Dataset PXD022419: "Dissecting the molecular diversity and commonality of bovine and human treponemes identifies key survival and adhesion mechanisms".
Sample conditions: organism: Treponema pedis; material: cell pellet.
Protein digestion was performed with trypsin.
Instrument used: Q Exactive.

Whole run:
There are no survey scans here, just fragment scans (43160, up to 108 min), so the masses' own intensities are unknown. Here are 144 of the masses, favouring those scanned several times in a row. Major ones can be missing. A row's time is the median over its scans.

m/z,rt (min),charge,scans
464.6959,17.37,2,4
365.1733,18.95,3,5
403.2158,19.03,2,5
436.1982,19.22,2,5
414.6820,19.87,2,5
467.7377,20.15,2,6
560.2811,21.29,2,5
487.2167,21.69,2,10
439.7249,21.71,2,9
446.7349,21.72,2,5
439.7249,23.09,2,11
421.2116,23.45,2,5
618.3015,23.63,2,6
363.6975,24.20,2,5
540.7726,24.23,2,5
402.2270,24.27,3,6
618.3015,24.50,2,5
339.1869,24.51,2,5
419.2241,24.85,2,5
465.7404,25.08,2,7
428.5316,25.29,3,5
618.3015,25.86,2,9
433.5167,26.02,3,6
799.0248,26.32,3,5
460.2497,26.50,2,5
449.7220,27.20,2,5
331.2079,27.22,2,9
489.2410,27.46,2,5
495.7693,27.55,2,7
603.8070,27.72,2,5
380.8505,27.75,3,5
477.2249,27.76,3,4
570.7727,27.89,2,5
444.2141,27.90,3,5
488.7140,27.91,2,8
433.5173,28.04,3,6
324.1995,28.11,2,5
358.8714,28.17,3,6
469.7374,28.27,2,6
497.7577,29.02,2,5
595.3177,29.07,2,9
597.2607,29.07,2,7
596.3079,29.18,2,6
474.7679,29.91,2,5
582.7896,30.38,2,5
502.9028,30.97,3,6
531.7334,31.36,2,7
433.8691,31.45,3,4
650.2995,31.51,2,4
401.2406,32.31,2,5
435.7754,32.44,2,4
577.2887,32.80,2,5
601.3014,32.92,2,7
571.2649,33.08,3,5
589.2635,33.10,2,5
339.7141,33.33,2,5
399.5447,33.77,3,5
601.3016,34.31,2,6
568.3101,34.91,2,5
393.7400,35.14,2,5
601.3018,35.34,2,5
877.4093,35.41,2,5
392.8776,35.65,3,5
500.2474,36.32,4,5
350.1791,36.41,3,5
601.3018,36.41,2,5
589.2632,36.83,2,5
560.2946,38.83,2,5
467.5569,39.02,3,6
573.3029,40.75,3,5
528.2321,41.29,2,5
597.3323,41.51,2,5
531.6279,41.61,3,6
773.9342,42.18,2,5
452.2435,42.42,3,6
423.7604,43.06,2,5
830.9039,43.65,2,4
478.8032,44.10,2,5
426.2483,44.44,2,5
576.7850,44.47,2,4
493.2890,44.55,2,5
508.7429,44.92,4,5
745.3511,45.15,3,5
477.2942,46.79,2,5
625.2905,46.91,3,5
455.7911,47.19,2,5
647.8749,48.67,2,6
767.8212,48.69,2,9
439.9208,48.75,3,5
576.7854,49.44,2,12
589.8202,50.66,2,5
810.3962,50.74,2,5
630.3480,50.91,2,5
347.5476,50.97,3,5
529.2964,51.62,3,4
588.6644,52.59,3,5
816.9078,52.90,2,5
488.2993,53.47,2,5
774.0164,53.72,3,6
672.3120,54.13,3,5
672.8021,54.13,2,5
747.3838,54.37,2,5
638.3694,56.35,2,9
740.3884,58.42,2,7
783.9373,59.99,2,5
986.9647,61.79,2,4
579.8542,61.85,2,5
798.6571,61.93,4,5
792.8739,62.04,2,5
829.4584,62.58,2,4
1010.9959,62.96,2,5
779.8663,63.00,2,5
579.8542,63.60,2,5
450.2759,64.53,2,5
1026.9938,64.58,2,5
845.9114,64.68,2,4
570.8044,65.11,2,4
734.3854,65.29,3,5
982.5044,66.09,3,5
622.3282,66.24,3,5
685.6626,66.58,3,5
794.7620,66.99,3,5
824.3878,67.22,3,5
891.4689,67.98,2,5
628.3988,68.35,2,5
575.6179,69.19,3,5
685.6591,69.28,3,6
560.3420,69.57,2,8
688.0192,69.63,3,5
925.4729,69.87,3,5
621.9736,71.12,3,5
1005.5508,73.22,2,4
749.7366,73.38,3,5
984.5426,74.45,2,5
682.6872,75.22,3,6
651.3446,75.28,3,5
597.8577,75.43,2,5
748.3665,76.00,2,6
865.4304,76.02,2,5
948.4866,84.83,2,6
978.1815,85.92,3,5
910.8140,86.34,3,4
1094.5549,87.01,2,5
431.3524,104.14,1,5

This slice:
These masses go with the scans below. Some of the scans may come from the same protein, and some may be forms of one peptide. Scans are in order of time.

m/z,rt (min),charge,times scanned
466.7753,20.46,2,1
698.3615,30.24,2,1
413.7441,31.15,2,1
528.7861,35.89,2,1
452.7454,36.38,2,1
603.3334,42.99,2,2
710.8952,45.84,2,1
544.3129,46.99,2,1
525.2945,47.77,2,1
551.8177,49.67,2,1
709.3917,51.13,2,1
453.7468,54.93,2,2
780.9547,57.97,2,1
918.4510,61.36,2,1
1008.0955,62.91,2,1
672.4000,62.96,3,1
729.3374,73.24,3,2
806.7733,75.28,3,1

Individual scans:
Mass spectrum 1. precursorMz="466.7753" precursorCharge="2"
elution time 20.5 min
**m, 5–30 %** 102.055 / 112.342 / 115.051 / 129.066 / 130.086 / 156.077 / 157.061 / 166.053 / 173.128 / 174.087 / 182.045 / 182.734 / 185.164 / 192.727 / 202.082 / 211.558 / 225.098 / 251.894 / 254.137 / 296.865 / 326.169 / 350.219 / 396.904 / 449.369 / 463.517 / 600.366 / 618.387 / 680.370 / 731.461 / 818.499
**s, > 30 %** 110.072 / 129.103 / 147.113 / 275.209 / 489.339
Suggested sequence: NSLETIKK, probability 99%
Annotation: y1-H2O at 129.103 | y2 at 275.209 | y4 at 489.339 | y1 at 147.113 | a2 at 174.087 | y5 at 618.387 | y1-NH3 at 130.086 | y5-H2O at 600.366 | y6 at 731.461 | b2 at 202.082 | y7 at 818.499 | imm E at 102.055

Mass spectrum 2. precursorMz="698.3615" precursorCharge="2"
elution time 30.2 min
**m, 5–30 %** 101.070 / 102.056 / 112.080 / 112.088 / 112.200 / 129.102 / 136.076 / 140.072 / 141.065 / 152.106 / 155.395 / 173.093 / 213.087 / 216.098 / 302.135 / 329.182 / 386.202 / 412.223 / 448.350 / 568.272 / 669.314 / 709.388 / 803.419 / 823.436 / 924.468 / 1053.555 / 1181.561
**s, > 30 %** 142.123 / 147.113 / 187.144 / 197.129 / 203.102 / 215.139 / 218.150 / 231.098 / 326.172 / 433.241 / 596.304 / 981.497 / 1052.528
Suggested sequence: ITEAGTNLYSQAK, probability 99%
Annotation: b2-H2O at 197.129 | y4 at 433.241 | a2 at 187.144 | y9 at 981.497 | y10 at 1052.528 | y5 at 596.304 | b3-H2O at 326.172 | b2 at 215.139 | int TE at 231.098 | int TE-CO at 203.102 | y2 at 218.150 | y1 at 147.113 | int TEA at 302.135 | y7 at 823.436 | imm E at 102.056 | y8 at 924.468 | int TN at 216.098 | imm Y at 136.076 | y3-NH3 at 329.182 | int GTNL at 386.202 | int TE-H2O at 213.087 | y1-H2O at 129.102 | b7-H2O at 669.314 | y7²⁺ at 412.223 | y6 at 709.388 | imm Q at 101.070

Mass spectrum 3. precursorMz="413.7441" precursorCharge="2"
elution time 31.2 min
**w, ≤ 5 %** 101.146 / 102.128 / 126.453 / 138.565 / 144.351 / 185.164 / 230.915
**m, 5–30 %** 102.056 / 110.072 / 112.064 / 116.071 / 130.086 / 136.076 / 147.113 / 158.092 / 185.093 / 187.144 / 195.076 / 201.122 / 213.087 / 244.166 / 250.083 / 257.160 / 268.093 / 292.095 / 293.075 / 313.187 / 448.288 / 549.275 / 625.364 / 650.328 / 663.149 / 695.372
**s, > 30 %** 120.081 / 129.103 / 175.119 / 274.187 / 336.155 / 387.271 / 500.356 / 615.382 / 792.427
Suggested sequence: NPDILVR, probability 98%
Annotation: y5 at 615.382 | y4 at 500.356 | y1 at 175.119 | y3 at 387.271 | y2 at 274.187 | b2-NH3 at 195.076 | int PD at 213.087 | y2-NH3 at 257.160 | y1-NH3 at 158.092 | int PD-CO at 185.093

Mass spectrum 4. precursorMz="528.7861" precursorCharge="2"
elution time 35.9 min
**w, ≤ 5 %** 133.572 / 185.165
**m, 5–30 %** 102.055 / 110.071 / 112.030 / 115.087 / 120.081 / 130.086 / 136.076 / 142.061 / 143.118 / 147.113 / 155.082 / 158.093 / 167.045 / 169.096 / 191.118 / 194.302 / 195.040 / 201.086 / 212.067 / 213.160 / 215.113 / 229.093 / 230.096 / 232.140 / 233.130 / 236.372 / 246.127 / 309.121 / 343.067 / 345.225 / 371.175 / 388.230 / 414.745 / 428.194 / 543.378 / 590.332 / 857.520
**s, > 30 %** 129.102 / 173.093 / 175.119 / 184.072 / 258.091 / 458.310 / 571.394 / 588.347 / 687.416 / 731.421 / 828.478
Suggested sequence: NNPC[+57.0215]ILIGR, probability 99%
Annotation: y7 at 828.478 | y1 at 175.119 | y6 at 731.421 | y5 at 571.394 | y4 at 458.310 | int PC[+57.0215]I at 371.175 | y7²⁺ at 414.745 | b2-NH3 at 212.067 | b3-NH3 at 309.121 | y3 at 345.225 | y2 at 232.140 | b2 at 229.093 | y2-NH3 at 215.113 | y1-NH3 at 158.093

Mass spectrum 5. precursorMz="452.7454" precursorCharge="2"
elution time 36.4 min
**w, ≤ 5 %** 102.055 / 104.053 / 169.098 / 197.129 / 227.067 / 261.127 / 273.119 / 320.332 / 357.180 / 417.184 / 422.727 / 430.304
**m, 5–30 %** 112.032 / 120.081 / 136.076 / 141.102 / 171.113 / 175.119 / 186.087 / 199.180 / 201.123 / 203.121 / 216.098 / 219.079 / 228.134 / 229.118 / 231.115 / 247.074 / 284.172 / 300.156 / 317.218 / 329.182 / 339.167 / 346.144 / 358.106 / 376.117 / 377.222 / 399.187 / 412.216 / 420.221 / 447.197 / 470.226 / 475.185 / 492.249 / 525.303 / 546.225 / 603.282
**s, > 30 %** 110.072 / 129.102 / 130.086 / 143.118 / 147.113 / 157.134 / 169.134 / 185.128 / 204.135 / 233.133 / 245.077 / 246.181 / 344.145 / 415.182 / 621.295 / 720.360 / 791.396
Suggested sequence: IAVEDMVK, probability 99%
Annotation: a2 at 157.134 | int VED at 344.145 | y7 at 791.396 | b2 at 185.128 | y1-H2O at 129.102 | y1 at 147.113 | y6 at 720.360 | y5 at 621.295 | int AVED at 415.182 | y2 at 246.181 | y1-NH3 at 130.086 | y4 at 492.249 | int EDM at 376.117 | y3 at 377.222 | int VEDM at 475.185 | y5-H2O at 603.282 | int AVE at 300.156 | int EDM-H2O at 358.106 | int DMV at 346.144 | imm E at 102.055 | imm M at 104.053

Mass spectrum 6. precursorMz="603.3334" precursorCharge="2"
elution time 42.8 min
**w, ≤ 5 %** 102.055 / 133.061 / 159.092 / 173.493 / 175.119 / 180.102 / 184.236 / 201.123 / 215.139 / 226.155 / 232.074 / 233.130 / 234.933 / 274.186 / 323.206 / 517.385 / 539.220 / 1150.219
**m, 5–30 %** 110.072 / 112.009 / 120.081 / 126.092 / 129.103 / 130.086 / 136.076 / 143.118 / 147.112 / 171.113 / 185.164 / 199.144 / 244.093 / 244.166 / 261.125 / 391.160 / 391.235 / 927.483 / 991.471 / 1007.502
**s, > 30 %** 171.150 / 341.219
Suggested sequence: VVDQFIYPPK, probability 90%
Annotation: y3 at 341.219 | a2 at 171.150 | y2 at 244.166 | y1-H2O at 129.103 | imm F at 120.081 | int DQ at 244.093 | y1 at 147.112 | int DQF at 391.160 | imm Y at 136.076 | y1-NH3 at 130.086 | b2 at 199.144 | int YP at 261.125 | int YP-CO at 233.130 | y3-H2O at 323.206 | y2-H2O at 226.155

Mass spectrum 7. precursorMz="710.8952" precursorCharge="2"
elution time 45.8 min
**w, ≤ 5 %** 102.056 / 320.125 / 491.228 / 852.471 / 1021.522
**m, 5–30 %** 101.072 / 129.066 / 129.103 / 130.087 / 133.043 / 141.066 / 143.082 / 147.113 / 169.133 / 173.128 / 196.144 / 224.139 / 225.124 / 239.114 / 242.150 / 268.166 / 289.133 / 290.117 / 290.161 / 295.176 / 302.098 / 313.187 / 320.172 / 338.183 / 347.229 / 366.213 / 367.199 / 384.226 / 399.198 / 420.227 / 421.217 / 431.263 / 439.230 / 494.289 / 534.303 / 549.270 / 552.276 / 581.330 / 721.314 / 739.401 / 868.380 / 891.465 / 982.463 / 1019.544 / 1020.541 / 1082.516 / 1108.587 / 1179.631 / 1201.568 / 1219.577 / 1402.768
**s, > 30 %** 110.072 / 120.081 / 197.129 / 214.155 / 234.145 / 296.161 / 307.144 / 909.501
Suggested sequence: QLAAQGLGTSFISK, probability 99%
Annotation: a2 at 214.155 | y9 at 909.501 | b3-NH3 at 296.161 | y2 at 234.145 | imm F at 120.081 | y1-H2O at 129.103 | y1 at 147.113 | b8 at 739.401 | b2 at 242.150 | b3 at 313.187 | y1-NH3 at 130.087 | y10-NH3 at 1020.541 | y12 at 1179.631 | a1 at 101.072 | b2-H2O at 224.139 | y5 at 581.330 | b2-NH3 at 225.124 | y3 at 347.229 | b6-NH3 at 552.276 | y11 at 1108.587 | b3-H2O at 295.176 | y4 at 494.289 | b4-NH3 at 367.199 | y10-H2O at 1019.544 | int AA at 143.082 | b4 at 384.226 | b4-H2O at 366.213 | y8 at 852.471
Looks chimeric with: SLHTLFGDELC[+57.0215]K, 2+, precursor 710.35. Ions: y2 at 307.144 | b3 at 338.183 | y3 at 420.227 | b4 at 439.230 | y4 at 549.270 | y6 at 721.314 | y9 at 1082.516 | y10 at 1219.577

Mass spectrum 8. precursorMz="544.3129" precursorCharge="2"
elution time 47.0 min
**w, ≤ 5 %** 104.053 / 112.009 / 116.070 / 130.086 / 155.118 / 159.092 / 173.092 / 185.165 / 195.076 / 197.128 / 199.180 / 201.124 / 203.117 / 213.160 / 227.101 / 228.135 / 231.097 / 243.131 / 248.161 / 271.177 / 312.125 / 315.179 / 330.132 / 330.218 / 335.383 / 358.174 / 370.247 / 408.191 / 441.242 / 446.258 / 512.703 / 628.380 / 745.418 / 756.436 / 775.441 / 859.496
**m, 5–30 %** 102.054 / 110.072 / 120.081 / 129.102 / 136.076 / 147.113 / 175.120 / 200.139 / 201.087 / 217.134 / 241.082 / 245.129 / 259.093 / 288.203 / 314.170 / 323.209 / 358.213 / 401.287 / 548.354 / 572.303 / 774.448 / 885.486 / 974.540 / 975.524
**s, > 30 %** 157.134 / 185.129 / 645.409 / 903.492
Suggested sequence: LAEEPFIIR, probability 99%
Annotation: y5 at 645.409 | a2 at 157.134 | y7 at 903.492 | b2 at 185.129 | y8 at 974.540 | imm F at 120.081 | y1 at 175.120 | y6 at 774.448 | int PF at 245.129 | y4 at 548.354 | int PF-CO at 217.134 | y5²⁺ at 323.209 | y2 at 288.203 | int AE at 201.087 | imm E at 102.054 | int PFI at 358.213 | int EE-H2O at 241.082 | int EE at 259.093 | y3 at 401.287 | b3 at 314.170 | y7-H2O at 885.486 | y5-NH3 at 628.380 | y6-H2O at 756.436 | y2-NH3 at 271.177 | int AE-CO at 173.092 | int EP at 227.101 | int EE-CO at 231.097 | int AEE at 330.132

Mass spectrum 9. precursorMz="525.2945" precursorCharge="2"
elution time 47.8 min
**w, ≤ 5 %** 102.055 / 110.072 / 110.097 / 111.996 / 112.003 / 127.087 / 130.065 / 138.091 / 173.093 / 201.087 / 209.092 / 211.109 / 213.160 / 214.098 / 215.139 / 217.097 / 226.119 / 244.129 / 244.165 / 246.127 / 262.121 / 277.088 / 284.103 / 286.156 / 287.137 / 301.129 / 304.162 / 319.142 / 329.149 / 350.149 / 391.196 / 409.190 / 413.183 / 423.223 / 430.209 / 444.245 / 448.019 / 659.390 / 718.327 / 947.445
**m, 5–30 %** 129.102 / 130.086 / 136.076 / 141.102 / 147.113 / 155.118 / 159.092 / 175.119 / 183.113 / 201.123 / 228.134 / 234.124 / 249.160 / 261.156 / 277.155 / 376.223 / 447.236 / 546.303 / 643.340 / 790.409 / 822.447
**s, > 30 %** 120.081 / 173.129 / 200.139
Suggested sequence: NIYLVWNK, probability 99%
Annotation: a2 at 200.139 | imm Y at 136.076 | int IY at 277.155 | y1-H2O at 129.102 | y3 at 447.236 | y2 at 261.156 | imm W at 159.092 | y1 at 147.113 | int IY-CO at 249.160 | b2 at 228.134 | y6 at 822.447 | y4 at 546.303 | int YLV at 376.223 | y1-NH3 at 130.086 | y2-NH3 at 244.129 | int VW at 286.156 | y5 at 659.390 | int WN at 301.129 | y3-NH3 at 430.209 | b3 at 391.196 | int LV at 213.160 | b2-NH3 at 211.109

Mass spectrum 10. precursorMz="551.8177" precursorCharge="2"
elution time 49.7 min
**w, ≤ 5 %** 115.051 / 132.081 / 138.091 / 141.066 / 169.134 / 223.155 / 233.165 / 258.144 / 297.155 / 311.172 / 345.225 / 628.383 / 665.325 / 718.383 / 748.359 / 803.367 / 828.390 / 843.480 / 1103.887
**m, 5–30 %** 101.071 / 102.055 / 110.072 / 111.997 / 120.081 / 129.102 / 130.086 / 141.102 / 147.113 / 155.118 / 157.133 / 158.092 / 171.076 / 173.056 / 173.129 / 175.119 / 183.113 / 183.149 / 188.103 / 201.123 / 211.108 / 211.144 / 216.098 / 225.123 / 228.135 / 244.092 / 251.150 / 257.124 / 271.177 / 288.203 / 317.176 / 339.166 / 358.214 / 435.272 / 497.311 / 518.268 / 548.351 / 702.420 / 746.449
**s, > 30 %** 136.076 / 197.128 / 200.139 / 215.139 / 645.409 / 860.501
Suggested sequence: ELNTPLFIR, probability 99%
Annotation: y5 at 645.409 | a2 at 215.139 | int LN-CO at 200.139 | y7 at 860.501 | y1 at 175.119 | imm F at 120.081 | int LN at 228.135 | b3-H2O at 339.166 | y2 at 288.203 | y3 at 435.272 | y4 at 548.351 | int PL at 211.144 | y6 at 746.449 | b2-H2O at 225.123 | a1 at 102.055 | int PLF at 358.214 | int PL-CO at 183.149 | y2-NH3 at 271.177 | int NT at 216.098 | int NT-CO at 188.103 | y1-NH3 at 158.092 | y7-NH3 at 843.480 | y5-NH3 at 628.383

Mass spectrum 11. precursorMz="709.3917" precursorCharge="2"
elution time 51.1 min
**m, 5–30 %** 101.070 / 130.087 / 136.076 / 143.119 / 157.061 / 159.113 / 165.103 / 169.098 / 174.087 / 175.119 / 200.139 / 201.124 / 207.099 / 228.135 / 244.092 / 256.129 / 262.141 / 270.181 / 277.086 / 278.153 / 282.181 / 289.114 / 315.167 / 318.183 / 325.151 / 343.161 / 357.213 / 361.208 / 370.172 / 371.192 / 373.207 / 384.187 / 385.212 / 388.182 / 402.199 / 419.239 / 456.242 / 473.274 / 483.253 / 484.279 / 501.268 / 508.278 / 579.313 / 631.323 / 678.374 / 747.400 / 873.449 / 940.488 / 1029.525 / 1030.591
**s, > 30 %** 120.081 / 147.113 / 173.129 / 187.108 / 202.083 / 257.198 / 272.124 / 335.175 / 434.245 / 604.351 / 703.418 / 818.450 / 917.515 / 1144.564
Suggested sequence: VSSNLVDVGIVGMK, probability 99%
Annotation: y9 at 917.515 | y8 at 818.450 | y4 at 434.245 | y3 at 335.175 | y6 at 604.351 | int SN at 202.083 | y7 at 703.418 | y1 at 147.113 | b2 at 187.108 | int DVG at 272.124 | int SSN at 289.114 | a2 at 159.113 | b2-H2O at 169.098 | int SSNL at 402.199 | y1-NH3 at 130.087 | int DVGI at 385.212 | b3-H2O at 256.129 | int SNL at 315.167 | int NL-CO at 200.139 | b5 at 501.268 | int VGI at 270.181 | int NL at 228.135 | y2 at 278.153 | y10 at 1030.591 | int VDVG at 371.192 | b4 at 388.182 | a5 at 473.274 | b4-H2O at 370.172 | int SN-CO at 174.087 | b5-H2O at 483.253

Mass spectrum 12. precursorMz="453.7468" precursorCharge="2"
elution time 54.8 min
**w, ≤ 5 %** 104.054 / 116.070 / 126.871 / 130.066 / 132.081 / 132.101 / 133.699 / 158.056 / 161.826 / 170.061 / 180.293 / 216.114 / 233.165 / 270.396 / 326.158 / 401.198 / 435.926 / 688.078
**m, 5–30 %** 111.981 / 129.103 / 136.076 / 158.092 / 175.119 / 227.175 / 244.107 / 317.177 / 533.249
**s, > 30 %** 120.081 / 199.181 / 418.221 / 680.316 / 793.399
Suggested sequence: IIDFGWR, probability 85%; alternatively IIFDGWR, probability 5%
The order of two neighbouring residues is in doubt.
Annotation, assuming the first: y5 at 680.316 | y3 at 418.221 | a2 at 199.181 | imm F at 120.081 | y6 at 793.399 | y1 at 175.119 | b2 at 227.175 | y1-NH3 at 158.092 | int GW at 244.107 | int GW-CO at 216.114 | y3-NH3 at 401.198

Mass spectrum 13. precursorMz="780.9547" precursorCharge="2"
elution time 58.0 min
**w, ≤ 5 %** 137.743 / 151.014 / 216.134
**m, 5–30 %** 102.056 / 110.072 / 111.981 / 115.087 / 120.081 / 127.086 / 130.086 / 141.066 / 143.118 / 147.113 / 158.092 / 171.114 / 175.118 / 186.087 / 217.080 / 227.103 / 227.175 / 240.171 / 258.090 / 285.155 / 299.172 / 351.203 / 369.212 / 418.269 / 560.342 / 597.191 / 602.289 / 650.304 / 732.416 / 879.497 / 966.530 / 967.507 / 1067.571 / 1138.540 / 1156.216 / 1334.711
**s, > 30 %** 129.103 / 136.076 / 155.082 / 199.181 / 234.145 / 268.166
Suggested sequence: IIPGITSFTAAAAISK, probability 99%
Annotation: y1-H2O at 129.103 | y2 at 234.145 | a2 at 199.181 | int IPG at 268.166 | imm F at 120.081 | y1 at 147.113 | y11 at 1067.571 | y10 at 966.530 | y9 at 879.497 | y8 at 732.416 | int PGIT at 369.212 | y6 at 560.342 | y1-NH3 at 130.086 | y14 at 1334.711 | int AAAA at 285.155 | b2 at 227.175 | y4 at 418.269 | y2-H2O at 216.134

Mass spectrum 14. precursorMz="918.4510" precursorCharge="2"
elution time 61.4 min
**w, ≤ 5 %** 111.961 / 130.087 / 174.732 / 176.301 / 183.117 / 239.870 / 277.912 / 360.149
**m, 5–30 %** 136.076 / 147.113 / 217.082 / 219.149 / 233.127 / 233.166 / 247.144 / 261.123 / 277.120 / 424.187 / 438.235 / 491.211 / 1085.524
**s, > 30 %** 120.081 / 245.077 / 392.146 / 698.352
Suggested sequence: DEFVFITANTPYYQK, probability 99%
Annotation: b2 at 245.077 | imm F at 120.081 | b3 at 392.146 | y5 at 698.352 | a2 at 217.082 | y9 at 1085.524 | imm Y at 136.076 | y3 at 438.235 | y1 at 147.113 | int FV at 247.144 | int PY at 261.123 | int PY-CO at 233.127 | int FV-CO at 219.149 | b4 at 491.211 | int EF at 277.120 | int PYY at 424.187 | y1-NH3 at 130.087

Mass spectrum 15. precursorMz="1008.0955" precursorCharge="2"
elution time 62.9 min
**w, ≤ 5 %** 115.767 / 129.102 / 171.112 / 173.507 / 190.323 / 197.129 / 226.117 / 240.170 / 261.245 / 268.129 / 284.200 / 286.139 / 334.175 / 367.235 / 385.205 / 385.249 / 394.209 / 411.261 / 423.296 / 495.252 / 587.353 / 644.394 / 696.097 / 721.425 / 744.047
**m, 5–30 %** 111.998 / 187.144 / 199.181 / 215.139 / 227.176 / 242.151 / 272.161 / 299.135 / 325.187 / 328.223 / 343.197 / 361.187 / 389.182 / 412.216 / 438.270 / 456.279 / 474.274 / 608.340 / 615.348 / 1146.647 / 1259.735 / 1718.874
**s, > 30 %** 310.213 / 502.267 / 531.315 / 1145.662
Suggested sequence: IITIGASTIPAGYIIPSTVK, probability 90%
Annotation: y5 at 531.315 | y11 at 1145.662 | int PAGYI at 502.267 | b3-H2O at 310.213 | b2 at 227.176 | int PAGY at 389.182 | a2 at 199.181 | int PAGYII at 615.348 | b3 at 328.223 | int IT-CO at 187.144 | int TIGA at 343.197 | int IGA at 242.151 | int TIG at 272.161 | int IT at 215.139 | int PST at 286.139 | b4-H2O at 423.296 | int PST-H2O at 268.129 | int PAG at 226.117 | int GYI at 334.175 | y6 at 644.394 | int IT-H2O at 197.129 | int IIPS at 411.261 | y1-H2O at 129.102 | int IG at 171.112

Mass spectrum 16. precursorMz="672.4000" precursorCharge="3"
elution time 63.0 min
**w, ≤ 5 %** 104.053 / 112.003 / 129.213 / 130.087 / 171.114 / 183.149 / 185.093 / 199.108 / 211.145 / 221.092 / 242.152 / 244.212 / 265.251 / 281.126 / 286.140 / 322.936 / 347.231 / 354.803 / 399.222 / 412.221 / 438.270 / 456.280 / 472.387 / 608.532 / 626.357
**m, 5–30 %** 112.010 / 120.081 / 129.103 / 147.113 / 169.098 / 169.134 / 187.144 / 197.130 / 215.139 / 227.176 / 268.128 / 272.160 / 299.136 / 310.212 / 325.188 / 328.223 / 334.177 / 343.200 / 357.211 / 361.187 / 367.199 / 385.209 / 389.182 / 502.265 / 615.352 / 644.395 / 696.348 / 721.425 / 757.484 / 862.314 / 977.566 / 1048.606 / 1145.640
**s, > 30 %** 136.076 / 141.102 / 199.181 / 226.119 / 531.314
Same neutral mass as scan 15, at another charge and at about the same time. Shared peaks include that scan's b2, b3, y5 and y6.
Suggested sequence: IITIGASTIPAGYIIPSTVK, probability 99%
Annotation: y5 at 531.314 | imm Y at 136.076 | int PAG at 226.119 | a2 at 199.181 | int PA-CO at 141.102 | int PA at 169.098 | b2 at 227.176 | b3-H2O at 310.212 | int PAGYI at 502.265 | y6 at 644.395 | int PAGY at 389.182 | y9 at 977.566 | y1-H2O at 129.103 | int PST-H2O at 268.128 | int IT-CO at 187.144 | int PAGYII at 615.352 | int IT at 215.139 | b3 at 328.223 | int PSTV at 385.209 | int TIGA at 343.200 | int TIG at 272.160 | y7 at 757.484 | y10 at 1048.606 | y1 at 147.113 | int IT-H2O at 197.130 | int GYI at 334.177 | int GY at 221.092 | int IGA at 242.152 | int PS at 185.093 | y3 at 347.231 | int PST at 286.140 | int STIP at 399.222 | int IG at 171.114 | y1-NH3 at 130.087 | int IP at 211.145 | int IP-CO at 183.149

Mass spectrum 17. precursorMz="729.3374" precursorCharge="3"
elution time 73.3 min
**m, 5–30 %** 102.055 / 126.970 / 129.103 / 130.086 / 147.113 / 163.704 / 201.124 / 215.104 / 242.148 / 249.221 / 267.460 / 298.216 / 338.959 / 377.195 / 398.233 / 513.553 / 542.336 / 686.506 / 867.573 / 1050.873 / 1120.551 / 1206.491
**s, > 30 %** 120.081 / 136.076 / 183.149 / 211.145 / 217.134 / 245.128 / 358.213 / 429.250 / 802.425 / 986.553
Suggested sequence: no reliable match

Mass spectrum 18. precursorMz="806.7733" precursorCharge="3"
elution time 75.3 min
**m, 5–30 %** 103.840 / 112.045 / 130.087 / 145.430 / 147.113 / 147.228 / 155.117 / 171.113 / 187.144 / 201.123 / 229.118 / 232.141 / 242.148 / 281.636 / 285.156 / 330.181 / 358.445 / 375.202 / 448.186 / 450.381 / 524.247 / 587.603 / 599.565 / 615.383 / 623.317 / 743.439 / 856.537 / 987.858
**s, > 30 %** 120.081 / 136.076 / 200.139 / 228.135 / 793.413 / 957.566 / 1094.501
Suggested sequence: NIFAVGTGPGAAEYLTLQAVNAIK, probability 90%
Annotation: imm F at 120.081 | a2 at 200.139 | imm Y at 136.076 | b2 at 228.135 | y9 at 957.566 | b3 at 375.202 | y6 at 615.383 | y8 at 856.537 | y7 at 743.439 | y1 at 147.113 | int AV at 171.113 | y1-NH3 at 130.087 | int AVN at 285.156

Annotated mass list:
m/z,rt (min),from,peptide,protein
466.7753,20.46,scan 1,NSLETIKK,LysR family transcriptional regulator (S6A434)
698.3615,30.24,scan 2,ITEAGTNLYSQAK,LysR family transcriptional regulator (S6A434)
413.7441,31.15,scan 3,NPDILVR,LysR family transcriptional regulator (S6A434)
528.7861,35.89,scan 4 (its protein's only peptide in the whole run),NNPC[+57.0215]ILIGR,yhfJ (rests on one peptide)
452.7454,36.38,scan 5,IAVEDMVK,LysR family transcriptional regulator (S6A434)
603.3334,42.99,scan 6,VVDQFIYPPK,LysR family transcriptional regulator (S6A434)
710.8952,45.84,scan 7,QLAAQGLGTSFISK,LysR family transcriptional regulator (S6A434)
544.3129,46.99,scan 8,LAEEPFIIR,LysR family transcriptional regulator (S6A434)
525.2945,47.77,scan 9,NIYLVWNK,LysR family transcriptional regulator (S6A434)
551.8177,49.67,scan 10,ELNTPLFIR,LysR family transcriptional regulator (S6A434)
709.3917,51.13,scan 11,VSSNLVDVGIVGMK,LysR family transcriptional regulator (S6A434)
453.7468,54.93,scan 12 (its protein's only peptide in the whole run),IIDFGWR,MBL fold metallo-hydrolase (A0AAE6IT62) (rests on one peptide)
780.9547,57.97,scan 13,IIPGITSFTAAAAISK,Precorrin-2 C(20)-methyltransferase (S5ZM46)
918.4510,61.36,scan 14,DEFVFITANTPYYQK,LysR family transcriptional regulator (S6A434)
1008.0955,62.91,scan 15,IITIGASTIPAGYIIPSTVK,LysR family transcriptional regulator (S6A434)
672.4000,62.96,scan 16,IITIGASTIPAGYIIPSTVK,LysR family transcriptional regulator (S6A434)
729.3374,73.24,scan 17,unknown,-
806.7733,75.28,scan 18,NIFAVGTGPGAAEYLTLQAVNAIK,Precorrin-2 C(20)-methyltransferase (S5ZM46)

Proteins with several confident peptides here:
- Scans 1, 2, 3, 5, 6, 7, 8, 9, 10, 11, 14, 15 and 16: 12 peptides of LysR family transcriptional regulator (TPE_1556, S6A434, Treponema pedis). These scans cover residues 42-50, 57-69, 78-87, 89-108, 114-120, 125-146, 160-174, 185-193, 231-252 and 270-277 of its 295 residues.
- Scans 13 and 18: 2 peptides of Precorrin-2 C(20)-methyltransferase (TPE_1167, S5ZM46, Treponema pedis). These scans cover residues 3-26 and 117-132 of its 233 residues.